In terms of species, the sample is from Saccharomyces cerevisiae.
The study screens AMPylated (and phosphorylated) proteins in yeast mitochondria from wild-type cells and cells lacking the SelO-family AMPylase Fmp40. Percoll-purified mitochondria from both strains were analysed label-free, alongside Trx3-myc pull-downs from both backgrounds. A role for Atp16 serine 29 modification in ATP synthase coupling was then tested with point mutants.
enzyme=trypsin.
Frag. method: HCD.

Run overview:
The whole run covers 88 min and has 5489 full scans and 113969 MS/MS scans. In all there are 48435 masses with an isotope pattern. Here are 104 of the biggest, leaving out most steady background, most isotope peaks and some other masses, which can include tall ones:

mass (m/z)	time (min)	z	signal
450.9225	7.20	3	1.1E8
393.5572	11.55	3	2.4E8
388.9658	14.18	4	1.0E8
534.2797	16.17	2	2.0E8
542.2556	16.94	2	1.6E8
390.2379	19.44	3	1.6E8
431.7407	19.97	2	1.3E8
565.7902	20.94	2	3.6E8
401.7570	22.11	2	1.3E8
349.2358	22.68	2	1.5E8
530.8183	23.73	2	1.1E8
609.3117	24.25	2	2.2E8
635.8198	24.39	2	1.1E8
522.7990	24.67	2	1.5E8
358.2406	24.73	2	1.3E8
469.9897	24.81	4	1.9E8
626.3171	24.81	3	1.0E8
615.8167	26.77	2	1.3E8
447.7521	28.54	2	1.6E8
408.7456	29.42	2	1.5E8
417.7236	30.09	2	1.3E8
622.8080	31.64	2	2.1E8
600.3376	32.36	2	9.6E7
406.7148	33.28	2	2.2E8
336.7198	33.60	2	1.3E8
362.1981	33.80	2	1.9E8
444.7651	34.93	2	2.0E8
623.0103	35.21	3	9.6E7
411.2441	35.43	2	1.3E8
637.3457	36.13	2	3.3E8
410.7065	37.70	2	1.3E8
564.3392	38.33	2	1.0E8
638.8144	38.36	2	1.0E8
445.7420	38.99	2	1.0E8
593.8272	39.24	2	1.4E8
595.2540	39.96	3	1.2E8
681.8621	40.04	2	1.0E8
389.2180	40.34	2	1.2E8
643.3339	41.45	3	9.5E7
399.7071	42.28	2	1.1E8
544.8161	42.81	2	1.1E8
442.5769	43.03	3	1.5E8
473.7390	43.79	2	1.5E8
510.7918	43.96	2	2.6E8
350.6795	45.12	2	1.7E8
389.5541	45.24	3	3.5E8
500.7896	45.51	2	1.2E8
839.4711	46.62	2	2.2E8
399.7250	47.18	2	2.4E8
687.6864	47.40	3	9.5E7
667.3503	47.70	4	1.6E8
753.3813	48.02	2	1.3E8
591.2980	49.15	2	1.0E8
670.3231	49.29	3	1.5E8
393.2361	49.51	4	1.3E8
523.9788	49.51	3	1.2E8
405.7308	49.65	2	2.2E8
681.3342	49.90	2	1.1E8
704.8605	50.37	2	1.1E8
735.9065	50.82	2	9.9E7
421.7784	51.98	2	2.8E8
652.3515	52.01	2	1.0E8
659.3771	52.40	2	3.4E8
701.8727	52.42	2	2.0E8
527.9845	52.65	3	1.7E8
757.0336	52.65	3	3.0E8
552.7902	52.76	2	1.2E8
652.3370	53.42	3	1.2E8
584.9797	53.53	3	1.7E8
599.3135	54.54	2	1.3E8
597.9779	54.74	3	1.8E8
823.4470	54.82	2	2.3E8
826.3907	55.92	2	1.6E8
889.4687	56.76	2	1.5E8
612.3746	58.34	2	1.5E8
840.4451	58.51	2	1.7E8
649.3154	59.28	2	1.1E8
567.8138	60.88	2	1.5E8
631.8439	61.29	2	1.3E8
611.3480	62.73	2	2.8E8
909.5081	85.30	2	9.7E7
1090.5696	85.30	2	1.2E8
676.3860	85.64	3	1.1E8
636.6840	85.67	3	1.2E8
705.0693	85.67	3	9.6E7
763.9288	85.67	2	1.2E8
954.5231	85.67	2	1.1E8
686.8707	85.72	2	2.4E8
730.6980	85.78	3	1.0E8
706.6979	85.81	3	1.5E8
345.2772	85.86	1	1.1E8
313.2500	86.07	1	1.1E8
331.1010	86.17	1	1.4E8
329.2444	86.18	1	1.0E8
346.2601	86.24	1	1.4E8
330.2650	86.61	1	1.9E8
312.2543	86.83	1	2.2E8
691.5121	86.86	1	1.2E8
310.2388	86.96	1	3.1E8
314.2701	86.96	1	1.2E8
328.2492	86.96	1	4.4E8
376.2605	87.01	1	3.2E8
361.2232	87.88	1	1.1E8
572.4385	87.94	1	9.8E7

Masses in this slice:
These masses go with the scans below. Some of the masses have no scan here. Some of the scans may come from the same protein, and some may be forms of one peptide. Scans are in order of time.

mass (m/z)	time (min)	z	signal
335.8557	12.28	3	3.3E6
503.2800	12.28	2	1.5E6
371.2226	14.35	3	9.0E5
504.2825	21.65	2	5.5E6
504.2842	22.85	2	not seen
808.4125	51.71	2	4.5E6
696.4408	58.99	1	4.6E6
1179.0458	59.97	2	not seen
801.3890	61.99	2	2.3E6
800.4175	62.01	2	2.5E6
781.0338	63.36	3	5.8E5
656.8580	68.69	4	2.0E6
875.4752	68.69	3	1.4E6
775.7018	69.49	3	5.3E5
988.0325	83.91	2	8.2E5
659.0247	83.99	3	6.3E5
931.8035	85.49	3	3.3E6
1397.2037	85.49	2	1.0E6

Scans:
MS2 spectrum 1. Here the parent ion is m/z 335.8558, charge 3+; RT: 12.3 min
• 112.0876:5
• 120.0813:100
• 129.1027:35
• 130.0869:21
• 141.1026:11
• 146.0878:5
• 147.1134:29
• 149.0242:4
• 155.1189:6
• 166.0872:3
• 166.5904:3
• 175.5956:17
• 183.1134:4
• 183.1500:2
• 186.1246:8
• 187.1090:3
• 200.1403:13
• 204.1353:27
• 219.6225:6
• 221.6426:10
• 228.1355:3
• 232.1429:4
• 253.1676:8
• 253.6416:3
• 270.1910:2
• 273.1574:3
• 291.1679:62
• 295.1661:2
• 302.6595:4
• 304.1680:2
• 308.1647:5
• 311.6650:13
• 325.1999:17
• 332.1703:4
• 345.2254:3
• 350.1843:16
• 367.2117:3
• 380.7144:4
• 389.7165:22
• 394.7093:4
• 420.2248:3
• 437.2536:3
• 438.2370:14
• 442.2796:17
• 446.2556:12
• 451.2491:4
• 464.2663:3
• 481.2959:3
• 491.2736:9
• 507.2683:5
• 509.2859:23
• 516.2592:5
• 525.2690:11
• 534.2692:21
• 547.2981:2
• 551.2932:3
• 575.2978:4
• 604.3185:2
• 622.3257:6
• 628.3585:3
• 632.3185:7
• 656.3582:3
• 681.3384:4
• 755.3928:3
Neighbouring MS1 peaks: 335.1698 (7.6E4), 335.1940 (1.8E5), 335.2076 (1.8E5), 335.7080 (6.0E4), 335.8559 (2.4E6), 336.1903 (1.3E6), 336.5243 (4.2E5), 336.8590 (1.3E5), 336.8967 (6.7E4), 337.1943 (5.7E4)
Identified fragments: y1 +K (147.1134), y2 +G (204.1353), y3 +S (291.1679), y3^2+ (146.0878), y4 +F (438.2370), y4^2+ (219.6225), y5 +S (525.2690), y6 +P (622.3257), y6^2+ (311.6650), y7^2+ +R (389.7165), y8^2+ +I (446.2556), b2 +NI (228.1355), b4 +RP (481.2959), y1-H2O (129.1027), y1-NH3 (130.0869), y2-H2O (186.1246), y2-NH3 (187.1090), y3-H2O (273.1574), y4-H2O (420.2248), y6-H2O^2+ (302.6595), y7-H2O^2+ (380.7144), y8-H2O^2+ (437.2536), b3-NH3 (367.2117), b4-NH3 (464.2663), b4-H2O^2+ (232.1429), b5-NH3 (551.2932), a2 (200.1403), R-NH3 immonium (112.0876), F immonium (120.0813)
Best candidate: NIRPSFSGK
Est. probability: 99%
Close rivals: none

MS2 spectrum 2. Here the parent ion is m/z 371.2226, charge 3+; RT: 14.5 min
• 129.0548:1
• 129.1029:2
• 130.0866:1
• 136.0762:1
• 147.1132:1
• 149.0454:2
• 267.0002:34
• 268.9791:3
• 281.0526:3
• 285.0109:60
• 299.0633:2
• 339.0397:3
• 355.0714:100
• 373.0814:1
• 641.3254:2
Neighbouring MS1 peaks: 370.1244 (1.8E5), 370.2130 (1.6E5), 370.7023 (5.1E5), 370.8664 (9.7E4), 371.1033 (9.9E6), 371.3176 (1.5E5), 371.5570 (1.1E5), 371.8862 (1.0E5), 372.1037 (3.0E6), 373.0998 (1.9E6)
Identified fragments: y1 +K (147.1132), b2^2+ +KK (129.1029), y1-NH3 (130.0866)
Best candidate: KKHEELLSK
Est. probability: 90%
Close rivals: none

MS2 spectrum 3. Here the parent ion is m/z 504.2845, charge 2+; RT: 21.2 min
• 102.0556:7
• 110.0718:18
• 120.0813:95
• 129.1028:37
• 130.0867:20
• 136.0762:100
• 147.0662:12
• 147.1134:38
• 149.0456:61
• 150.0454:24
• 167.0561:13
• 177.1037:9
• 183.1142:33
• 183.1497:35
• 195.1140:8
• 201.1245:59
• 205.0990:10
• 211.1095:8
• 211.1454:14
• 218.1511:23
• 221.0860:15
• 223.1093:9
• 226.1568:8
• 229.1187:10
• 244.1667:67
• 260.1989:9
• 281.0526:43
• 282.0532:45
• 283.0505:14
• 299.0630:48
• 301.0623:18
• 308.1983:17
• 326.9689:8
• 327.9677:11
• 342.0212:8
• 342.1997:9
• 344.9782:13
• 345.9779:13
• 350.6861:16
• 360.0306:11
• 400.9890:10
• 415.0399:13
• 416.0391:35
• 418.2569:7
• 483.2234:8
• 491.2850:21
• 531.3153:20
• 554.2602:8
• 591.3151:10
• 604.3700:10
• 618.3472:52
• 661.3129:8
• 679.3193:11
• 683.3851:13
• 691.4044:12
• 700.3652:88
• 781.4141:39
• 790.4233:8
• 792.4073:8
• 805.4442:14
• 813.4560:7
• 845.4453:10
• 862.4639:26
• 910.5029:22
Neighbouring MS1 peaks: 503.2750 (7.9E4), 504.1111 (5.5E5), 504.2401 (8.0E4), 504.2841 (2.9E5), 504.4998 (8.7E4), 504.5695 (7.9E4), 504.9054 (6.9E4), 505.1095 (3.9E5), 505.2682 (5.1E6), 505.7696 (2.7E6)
Identified fragments: y1 +K (147.1134), y2 +A (218.1511), y7 (700.3652), y7^2+ (350.6861), y8 +I (813.4560), y9 +P (910.5029), b2 +PP (195.1140), b3 +I (308.1983), b6 +PAD (591.3151), y1-H2O (129.1028), y1-NH3 (130.0867), y2-NH3 (201.1245), b2-H2O (177.1037), internal PADQA (483.2234), internal PADQAA (554.2602)
Best candidate: PPIPADQAAK
Est. probability: 99%
Close rivals: none

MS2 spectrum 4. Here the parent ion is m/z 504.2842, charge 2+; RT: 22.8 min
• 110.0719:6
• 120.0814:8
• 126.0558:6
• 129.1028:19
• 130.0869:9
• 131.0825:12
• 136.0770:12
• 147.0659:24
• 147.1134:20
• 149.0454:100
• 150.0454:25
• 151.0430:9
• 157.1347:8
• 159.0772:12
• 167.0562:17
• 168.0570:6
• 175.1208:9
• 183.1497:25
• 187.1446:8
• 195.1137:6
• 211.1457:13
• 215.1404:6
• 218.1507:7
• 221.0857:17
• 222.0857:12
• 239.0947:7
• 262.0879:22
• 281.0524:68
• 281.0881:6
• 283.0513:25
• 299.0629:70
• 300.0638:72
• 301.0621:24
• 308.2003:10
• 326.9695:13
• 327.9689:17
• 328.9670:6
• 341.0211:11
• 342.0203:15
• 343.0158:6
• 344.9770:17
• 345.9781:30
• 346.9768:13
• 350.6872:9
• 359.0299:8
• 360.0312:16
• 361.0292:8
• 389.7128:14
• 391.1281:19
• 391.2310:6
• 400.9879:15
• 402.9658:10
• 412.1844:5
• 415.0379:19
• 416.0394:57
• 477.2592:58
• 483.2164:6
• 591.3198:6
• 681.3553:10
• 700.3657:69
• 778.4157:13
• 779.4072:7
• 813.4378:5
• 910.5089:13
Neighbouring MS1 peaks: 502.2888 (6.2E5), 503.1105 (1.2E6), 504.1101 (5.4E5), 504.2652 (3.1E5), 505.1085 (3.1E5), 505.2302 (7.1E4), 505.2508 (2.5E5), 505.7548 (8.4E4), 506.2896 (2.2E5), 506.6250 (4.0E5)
Same precursor as scan 3, but 2 min later. Recurring here: that scan's b2, b3, b6, y1, y2, y7, y7^2+ and y9.
Identified fragments: y1 +K (147.1134), y2 +A (218.1507), y7 (700.3657), y7^2+ (350.6872), y9 +PI (910.5089), b2 +PP (195.1137), b3 +I (308.2003), b6 +PAD (591.3198), y1-H2O (129.1028), y1-NH3 (130.0869)
Best candidate: PPIPADQAAK
Est. probability: 80%
Close rivals: none

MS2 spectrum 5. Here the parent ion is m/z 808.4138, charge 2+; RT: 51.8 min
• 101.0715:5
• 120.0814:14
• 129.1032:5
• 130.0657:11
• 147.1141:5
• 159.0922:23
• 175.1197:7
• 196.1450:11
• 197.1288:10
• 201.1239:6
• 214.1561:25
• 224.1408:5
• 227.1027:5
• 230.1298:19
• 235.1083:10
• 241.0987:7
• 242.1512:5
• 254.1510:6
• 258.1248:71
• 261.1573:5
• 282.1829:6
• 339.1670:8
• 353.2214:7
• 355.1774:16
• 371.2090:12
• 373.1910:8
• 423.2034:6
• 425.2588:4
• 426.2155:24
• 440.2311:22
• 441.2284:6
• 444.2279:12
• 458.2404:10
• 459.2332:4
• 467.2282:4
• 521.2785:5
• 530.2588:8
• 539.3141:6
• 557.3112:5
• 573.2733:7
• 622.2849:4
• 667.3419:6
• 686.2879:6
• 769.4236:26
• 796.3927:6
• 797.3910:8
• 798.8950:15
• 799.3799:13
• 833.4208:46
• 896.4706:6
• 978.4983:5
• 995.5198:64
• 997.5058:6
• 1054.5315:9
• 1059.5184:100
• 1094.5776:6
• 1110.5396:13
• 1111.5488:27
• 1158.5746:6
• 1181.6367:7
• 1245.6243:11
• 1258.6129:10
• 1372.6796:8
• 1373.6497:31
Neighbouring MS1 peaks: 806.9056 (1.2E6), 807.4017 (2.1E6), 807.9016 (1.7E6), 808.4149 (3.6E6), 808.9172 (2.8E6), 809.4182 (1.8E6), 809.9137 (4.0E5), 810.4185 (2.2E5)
Identified fragments: y1 +K (147.1141), y2 +N (261.1573), y4 +M[Oxidation]I (521.2785), y7 +PSQ (833.4208), y9 +PE (1059.5184), y9^2+ (530.2588), y10 +V (1158.5746), y11 +S (1245.6243), b2 +WA (258.1248), b3 +I (371.2090), b4 +S (458.2404), b5 +V (557.3112), y1-H2O (129.1032), y7-CH4SO (769.4236), y9-CH4SO (995.5198), b4-H2O (440.2311), a2 (230.1298), internal PSQM[Oxidation]I (573.2733), internal PEPSQM[Oxidation] (686.2879), Q immonium (101.0715), W immonium (159.0922)
Best candidate: WAISVPEPSQM[Oxidation]INK
Est. probability: 99%
Close rivals: none

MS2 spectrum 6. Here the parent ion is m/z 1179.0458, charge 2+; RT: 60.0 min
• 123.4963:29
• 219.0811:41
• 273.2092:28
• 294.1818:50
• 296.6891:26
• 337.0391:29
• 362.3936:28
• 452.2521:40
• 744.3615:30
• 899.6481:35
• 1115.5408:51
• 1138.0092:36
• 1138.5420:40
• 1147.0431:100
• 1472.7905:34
Identified fragments: y2 +FK (294.1818), y4 +SA (452.2521), y6 +YE (744.3615), b2 +M[Oxidation]A (219.0811), prec-CH4SO^2+ (1147.0431)
Best candidate: M[Oxidation]AM[Oxidation]FDKEATINLESYESAFK
Est. probability: 60%
Close rivals: none

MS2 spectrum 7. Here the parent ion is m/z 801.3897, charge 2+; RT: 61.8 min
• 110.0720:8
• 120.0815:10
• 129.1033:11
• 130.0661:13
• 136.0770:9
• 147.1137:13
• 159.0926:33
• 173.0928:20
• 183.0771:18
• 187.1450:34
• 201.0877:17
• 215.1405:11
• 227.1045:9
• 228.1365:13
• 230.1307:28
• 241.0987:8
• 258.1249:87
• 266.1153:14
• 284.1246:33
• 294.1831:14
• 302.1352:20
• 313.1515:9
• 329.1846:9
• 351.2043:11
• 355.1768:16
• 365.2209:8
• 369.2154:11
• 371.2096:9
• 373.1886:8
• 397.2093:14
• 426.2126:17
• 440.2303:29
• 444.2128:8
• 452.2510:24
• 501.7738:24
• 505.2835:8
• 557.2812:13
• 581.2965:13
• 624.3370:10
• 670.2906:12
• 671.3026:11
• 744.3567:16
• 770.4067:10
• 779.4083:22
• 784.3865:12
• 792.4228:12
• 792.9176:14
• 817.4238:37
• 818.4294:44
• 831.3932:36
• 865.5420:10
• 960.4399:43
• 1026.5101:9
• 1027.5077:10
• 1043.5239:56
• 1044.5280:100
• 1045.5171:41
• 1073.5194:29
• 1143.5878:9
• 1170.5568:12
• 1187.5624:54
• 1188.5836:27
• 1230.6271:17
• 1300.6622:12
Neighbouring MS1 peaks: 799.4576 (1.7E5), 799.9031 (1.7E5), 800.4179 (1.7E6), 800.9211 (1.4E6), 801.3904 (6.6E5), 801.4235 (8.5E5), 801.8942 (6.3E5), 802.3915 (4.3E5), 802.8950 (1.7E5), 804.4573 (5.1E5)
Identified fragments: y1 +K (147.1137), y2 +F (294.1831), y3 +A (365.2209), y4 +S (452.2510), y5 +E (581.2965), y6 +Y (744.3567), y7 +S (831.3932), y8 +E (960.4399), y9 +L (1073.5194), y10 +N (1187.5624), y11 +I (1300.6622), b2 +EA (201.0877), b3 +T (302.1352), y1-H2O (129.1033), b2-H2O (183.0771), b3-H2O (284.1246), b4-H2O (397.2093), b6-H2O (624.3370), a2 (173.0928), internal TIN (329.1846), internal NLES (444.2128), F immonium (120.0815), Y immonium (136.0770)
Best candidate: EATINLESYESAFK
Est. probability: 99%
Close rivals: none
Likely interfering peptide: WAISVPEPSQMINK, 2+, precursor 800.42. Ions: b2 (258.1249), b3 (371.2096), y4 (505.2835), y7 (817.4238), y9 (1043.5239)

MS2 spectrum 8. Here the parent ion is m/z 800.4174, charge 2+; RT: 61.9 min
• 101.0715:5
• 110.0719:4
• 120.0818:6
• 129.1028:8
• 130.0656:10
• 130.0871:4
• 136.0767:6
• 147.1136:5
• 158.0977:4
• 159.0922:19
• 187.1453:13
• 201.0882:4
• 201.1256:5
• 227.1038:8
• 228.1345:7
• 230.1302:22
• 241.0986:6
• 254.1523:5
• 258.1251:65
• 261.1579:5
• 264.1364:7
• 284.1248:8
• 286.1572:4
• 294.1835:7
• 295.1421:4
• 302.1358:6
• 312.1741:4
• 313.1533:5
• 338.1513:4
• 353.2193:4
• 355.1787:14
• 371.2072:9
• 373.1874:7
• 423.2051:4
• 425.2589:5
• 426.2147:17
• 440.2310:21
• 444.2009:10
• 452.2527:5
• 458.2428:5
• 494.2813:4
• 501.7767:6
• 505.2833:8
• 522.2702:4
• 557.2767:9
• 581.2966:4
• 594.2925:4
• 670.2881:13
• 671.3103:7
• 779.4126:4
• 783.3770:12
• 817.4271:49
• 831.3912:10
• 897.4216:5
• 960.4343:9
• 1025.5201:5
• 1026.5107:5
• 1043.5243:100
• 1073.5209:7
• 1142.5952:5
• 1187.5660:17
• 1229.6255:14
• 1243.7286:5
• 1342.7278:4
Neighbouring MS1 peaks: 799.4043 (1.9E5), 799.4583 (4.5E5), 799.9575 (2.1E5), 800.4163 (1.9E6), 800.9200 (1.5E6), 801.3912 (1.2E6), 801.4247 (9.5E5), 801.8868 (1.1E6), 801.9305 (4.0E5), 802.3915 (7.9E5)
Relative to scan 5, this peptide measures about 15.99 Da lighter. Recurring here: scan 5's b2, b3, b4, y1 and y2. Shifted by that mass, divided by the ion's charge: scan 5's y4 to 505.2833, y7 to 817.4271, y9 to 1043.5243, y9^2+ to 522.2702, y10 to 1142.5952.
Identified fragments: y1 +K (147.1136), y2 +N (261.1579), y4 +MI (505.2833), y7 +PSQ (817.4271), y9 +PE (1043.5243), y9^2+ (522.2702), y10 +V (1142.5952), y11 +S (1229.6255), b2 +WA (258.1251), b3 +I (371.2072), b4 +S (458.2428), y1-H2O (129.1028), y1-NH3 (130.0871), y9-H2O (1025.5201), b4-H2O (440.2310), a2 (230.1302), internal IS (201.1256), internal PE (227.1038), internal IN (228.1345), internal PSQ-H2O (295.1421), internal PSQ (313.1533), internal PSQMI (557.2767), internal PEPSQM (670.2881), Q immonium (101.0715), W immonium (159.0922)
Best candidate: WAISVPEPSQMINK
Est. probability: 99%
Close rivals: none
Likely interfering peptide: EATINLESYESAFK, 2+, precursor 801.39. Ions: b2 (201.0882), y2 (294.1835), b3 (302.1358), y4 (452.2527), y5 (581.2966), y7 (831.3912), y8 (960.4343), y9 (1073.5209), y10 (1187.5660)

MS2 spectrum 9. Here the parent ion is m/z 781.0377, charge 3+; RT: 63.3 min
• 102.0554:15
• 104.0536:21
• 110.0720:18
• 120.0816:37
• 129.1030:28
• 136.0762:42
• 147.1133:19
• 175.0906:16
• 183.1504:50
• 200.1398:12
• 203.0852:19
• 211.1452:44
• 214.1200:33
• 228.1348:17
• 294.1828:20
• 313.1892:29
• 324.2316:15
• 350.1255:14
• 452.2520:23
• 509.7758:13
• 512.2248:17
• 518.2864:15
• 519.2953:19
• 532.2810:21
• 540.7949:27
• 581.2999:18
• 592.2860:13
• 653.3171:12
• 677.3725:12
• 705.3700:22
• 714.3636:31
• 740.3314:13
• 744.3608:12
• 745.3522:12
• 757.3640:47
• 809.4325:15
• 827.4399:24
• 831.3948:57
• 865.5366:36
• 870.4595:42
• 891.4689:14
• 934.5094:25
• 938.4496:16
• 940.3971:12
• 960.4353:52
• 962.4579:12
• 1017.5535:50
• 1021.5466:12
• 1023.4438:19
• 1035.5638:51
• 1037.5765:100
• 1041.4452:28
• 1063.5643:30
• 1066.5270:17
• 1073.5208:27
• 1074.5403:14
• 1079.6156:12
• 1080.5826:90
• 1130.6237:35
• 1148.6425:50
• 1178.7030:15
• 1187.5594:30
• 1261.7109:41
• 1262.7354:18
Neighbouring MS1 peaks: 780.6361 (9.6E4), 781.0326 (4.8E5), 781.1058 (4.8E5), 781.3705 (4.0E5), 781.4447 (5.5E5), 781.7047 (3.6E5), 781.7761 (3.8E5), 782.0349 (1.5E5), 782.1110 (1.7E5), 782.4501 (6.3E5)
Compared with scan 7, this peptide measures about 739.33 Da heavier. The peaks in common include that scan's y2, y4, y5, y6, y7, y8, y9 and y10. Moved by the same mass: that scan's b2 to 940.3971 (b8 here), b3 to 1041.4452 (b9 here).
Identified fragments: y1 +K (147.1133), y2 +F (294.1828), y4 +SA (452.2520), y5 +E (581.2999), y6 +Y (744.3608), y7 +S (831.3948), y8 +E (960.4353), y9 +L (1073.5208), y10 +N (1187.5594), b2 +MA (203.0852), b3 +M[Oxidation] (350.1255), b8 (940.3971), b9 +T (1041.4452), y1-H2O (129.1030), b9-H2O (1023.4438), b9-H2O^2+ (512.2248), a2 (175.0906), E immonium (102.0554), M immonium (104.0536), F immonium (120.0816), Y immonium (136.0762)
Best candidate: MAM[Oxidation]FDKEATINLESYESAFK
Est. probability: 85%
Close rivals: none

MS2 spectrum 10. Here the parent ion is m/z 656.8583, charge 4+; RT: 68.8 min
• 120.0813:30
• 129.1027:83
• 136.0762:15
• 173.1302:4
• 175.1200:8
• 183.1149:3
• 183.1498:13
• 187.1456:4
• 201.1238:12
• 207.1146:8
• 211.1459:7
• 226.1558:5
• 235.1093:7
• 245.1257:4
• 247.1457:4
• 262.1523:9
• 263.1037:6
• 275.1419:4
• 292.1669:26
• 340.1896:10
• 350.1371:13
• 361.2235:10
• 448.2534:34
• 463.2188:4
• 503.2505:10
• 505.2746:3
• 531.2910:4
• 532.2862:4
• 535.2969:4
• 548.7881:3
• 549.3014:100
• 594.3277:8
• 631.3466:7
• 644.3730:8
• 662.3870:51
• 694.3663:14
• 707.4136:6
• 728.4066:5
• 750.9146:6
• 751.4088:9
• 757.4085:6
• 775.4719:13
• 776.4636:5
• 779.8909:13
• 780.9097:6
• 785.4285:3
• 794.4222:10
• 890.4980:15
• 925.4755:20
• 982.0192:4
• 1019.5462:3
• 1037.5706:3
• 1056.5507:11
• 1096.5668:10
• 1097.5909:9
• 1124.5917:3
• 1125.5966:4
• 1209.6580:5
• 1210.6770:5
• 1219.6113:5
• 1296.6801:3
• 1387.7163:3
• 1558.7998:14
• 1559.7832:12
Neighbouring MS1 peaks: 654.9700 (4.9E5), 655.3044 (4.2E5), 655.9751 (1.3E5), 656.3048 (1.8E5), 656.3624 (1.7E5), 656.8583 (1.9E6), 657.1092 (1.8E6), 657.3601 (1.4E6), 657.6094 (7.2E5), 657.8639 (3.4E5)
Identified fragments: y1 +R (175.1200), y2 +S (262.1523), y3 +V (361.2235), y4 +S (448.2534), y5 +T (549.3014), y6 +L (662.3870), y7 +I (775.4719), y8 +D (890.4980), y9 +F (1037.5706), y10 +S (1124.5917), b2 +YK (292.1669), b5 +PIE (631.3466), b12^2+ (694.3663), b13^2+ +I (750.9146), b16^2+ +SFD (925.4755), b17^2+ +I (982.0192), y2-NH3 (245.1257), y5-H2O (531.2910), y6-H2O (644.3730), b2-NH3 (275.1419), b14-H2O^2+ (785.4285), internal IS-CO (173.1302), internal IS-H2O (183.1149), internal PI-CO (183.1498), internal IS (201.1238), internal SF-CO (207.1146), internal PI (211.1459), internal KP (226.1558), internal SF (235.1093), internal FD (263.1037), internal PIE (340.1896), internal SFD (350.1371), internal ISFD (463.2188), internal PIEY (503.2505), internal PKPDGV (594.3277), F immonium (120.0813), Y immonium (136.0762), y10 isotope (1125.5966)
Best candidate: YKPIEYPKPDGVISFDILTSVSR
Est. probability: 98%
Close rivals: none

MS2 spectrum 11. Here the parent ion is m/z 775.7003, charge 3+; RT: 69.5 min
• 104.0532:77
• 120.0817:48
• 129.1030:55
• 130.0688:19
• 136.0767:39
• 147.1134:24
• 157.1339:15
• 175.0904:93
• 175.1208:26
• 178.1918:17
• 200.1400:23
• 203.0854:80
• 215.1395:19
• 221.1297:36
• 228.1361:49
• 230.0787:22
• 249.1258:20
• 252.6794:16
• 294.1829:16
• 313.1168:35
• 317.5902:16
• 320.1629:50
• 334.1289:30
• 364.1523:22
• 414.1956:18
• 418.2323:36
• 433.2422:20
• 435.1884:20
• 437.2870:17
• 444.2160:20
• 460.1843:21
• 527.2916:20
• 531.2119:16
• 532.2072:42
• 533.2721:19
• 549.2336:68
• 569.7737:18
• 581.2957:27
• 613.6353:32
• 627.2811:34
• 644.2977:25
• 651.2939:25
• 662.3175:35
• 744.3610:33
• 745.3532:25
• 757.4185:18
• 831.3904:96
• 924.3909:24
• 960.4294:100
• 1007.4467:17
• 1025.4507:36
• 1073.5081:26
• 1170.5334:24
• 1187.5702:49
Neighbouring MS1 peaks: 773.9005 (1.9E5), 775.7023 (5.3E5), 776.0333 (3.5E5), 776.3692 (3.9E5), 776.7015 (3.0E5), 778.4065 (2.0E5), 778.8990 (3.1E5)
Compared with scan 9, this peptide measures about 16.01 Da lighter. Recurring here: that scan's y1, y2, y5, y6, y7, y8, y9 and y10. Shifted by that mass: scan 9's b8 to 924.3909, b9 to 1025.4507.
Identified fragments: y1 +K (147.1134), y2 +F (294.1829), y5 +ESA (581.2957), y6 +Y (744.3610), y7 +S (831.3904), y8 +E (960.4294), y9 +L (1073.5081), y10 +N (1187.5702), b2 +MA (203.0854), b3 +M (334.1289), b8 (924.3909), b9 +T (1025.4507), b10^2+ +I (569.7737), y1-H2O (129.1030), y10-NH3 (1170.5334), b9-H2O (1007.4467), a2 (175.0904), internal IN-CO (200.1400), internal TI (215.1395), internal IN (228.1361), internal ESAF (435.1884), M immonium (104.0532), F immonium (120.0817), Y immonium (136.0767)
Best candidate: MAMFDKEATINLESYESAFK
Est. probability: 99%
Close rivals: none

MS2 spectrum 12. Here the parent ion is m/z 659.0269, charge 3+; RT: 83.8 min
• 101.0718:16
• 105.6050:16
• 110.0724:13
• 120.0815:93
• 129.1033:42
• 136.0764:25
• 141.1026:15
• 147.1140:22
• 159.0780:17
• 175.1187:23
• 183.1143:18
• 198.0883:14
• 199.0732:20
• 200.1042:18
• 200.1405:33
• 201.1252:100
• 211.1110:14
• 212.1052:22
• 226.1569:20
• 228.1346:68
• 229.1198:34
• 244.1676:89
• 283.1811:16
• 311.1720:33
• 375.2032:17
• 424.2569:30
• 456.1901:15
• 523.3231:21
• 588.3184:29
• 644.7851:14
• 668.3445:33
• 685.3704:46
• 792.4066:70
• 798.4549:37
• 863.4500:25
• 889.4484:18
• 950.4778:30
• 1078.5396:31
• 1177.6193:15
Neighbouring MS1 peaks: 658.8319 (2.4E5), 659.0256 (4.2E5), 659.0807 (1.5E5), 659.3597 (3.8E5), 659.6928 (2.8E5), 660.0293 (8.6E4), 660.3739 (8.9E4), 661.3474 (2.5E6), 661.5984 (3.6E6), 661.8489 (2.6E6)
Identified fragments: y1 +K (147.1140), y2 +P (244.1676), y5 +MNV (588.3184), y7 +GF (792.4066), y8 +A (863.4500), y9 +S (950.4778), y11 +GA (1078.5396), y12 +V (1177.6193), b2 +LN (228.1346), b3 +F (375.2032), b7 (685.3704), b8 +L (798.4549), y1-H2O (129.1033), y2-H2O (226.1569), b2-NH3 (211.1110), b7-NH3 (668.3445), a2 (200.1405), internal AS (159.0780), internal PGG (212.1052), internal NVP (311.1720), internal PGGVL (424.2569), internal PGGVLV (523.3231), F immonium (120.0815)
Best candidate: LNFPGGVLVGASAGFMNVPK
Est. probability: 99%
Close rivals: none

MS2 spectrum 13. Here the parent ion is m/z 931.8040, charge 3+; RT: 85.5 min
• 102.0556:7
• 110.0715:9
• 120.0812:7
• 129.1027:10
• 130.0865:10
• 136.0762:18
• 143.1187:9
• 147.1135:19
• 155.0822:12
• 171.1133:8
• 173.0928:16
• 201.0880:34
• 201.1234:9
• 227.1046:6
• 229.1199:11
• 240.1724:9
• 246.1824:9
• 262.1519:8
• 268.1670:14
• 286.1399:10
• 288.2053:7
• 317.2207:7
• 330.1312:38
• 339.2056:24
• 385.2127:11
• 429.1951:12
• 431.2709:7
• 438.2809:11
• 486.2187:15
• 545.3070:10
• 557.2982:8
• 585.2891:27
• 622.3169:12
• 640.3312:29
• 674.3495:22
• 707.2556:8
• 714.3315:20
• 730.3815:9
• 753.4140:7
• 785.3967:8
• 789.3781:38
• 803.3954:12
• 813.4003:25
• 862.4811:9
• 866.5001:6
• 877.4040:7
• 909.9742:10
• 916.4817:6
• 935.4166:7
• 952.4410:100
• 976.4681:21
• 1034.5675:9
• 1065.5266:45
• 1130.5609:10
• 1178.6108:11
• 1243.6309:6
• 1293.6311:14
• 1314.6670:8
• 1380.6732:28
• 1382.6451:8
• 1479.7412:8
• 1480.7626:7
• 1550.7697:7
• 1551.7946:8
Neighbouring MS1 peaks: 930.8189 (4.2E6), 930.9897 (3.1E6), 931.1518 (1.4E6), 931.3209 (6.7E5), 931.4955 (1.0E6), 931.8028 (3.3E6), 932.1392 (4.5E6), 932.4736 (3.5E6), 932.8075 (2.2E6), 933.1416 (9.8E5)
Identified fragments: y1 +K (147.1135), y2 +V (246.1824), y3 +A (317.2207), y5 +NN (545.3070), y6 +E (674.3495), y7 +D (789.3781), y8 +Y (952.4410), y9 +I (1065.5266), y10 +L (1178.6108), y11 +D (1293.6311), y12 +S (1380.6732), y13 +V (1479.7412), y14 +A (1550.7697), b2 +AE (201.0880), b3 +E (330.1312), b5 +VG (486.2187), b6 +V (585.2891), b7 +E (714.3315), b8 +V (813.4003), b9 +Y (976.4681), b12 +PGI (1243.6309), b13 +A (1314.6670), y1-H2O (129.1027), y1-NH3 (130.0865), y8-NH3 (935.4166), a2 (173.0928), a6 (557.2982), internal GI-CO (143.1187), internal PG (155.0822), internal GI (171.1133), internal EV-CO (201.1234), internal EV (229.1199), internal PGI (268.1670), internal EVG (286.1399), internal PGIA (339.2056), internal EVGV (385.2127), E immonium (102.0556), Y immonium (136.0762)
Best candidate: AEEVGVEVYPGIAVSDLIYDENNAVK
Est. probability: 99%
Close rivals: none

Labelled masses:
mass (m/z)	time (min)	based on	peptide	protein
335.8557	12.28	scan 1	NIRPSFSGK	CIR2
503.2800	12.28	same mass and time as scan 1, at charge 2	NIRPSFSGK	CIR2
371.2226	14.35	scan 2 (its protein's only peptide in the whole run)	KKHEELLSK	BFR1 (rests on one peptide)
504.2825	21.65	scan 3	PPIPADQAAK	MDM38
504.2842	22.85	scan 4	PPIPADQAAK (uncertain)	MDM38, if the peptide is right
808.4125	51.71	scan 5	WAISVPEPSQM[Oxidation]INK	CIR2
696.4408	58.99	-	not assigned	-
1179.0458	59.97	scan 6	M[Oxidation]AM[Oxidation]FDKEATINLESYESAFK (uncertain)	CIR2, if the peptide is right
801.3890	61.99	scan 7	EATINLESYESAFK	CIR2
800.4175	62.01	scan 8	WAISVPEPSQMINK	CIR2
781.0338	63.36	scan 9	MAM[Oxidation]FDKEATINLESYESAFK	CIR2
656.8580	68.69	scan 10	YKPIEYPKPDGVISFDILTSVSR	CIR2
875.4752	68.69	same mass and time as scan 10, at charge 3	YKPIEYPKPDGVISFDILTSVSR	CIR2
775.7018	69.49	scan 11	MAMFDKEATINLESYESAFK	CIR2
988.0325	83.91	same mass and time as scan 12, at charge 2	LNFPGGVLVGASAGFMNVPK	CIR2
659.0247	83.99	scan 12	LNFPGGVLVGASAGFMNVPK	CIR2
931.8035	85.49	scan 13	AEEVGVEVYPGIAVSDLIYDENNAVK	CIR2
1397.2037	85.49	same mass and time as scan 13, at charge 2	AEEVGVEVYPGIAVSDLIYDENNAVK	CIR2

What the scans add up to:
- Scans 1, 5, 7, 8, 9, 10, 11, 12 and 13: 7 peptides of Probable electron transfer flavoprotein-ubiquinone oxidoreductase, mitochondrial (CIR2, Q08822). These scans cover residues 154-167, 186-211, 374-393, 431-450, 463-471 and 513-535 of its 631 residues. Scan 6 may belong here too.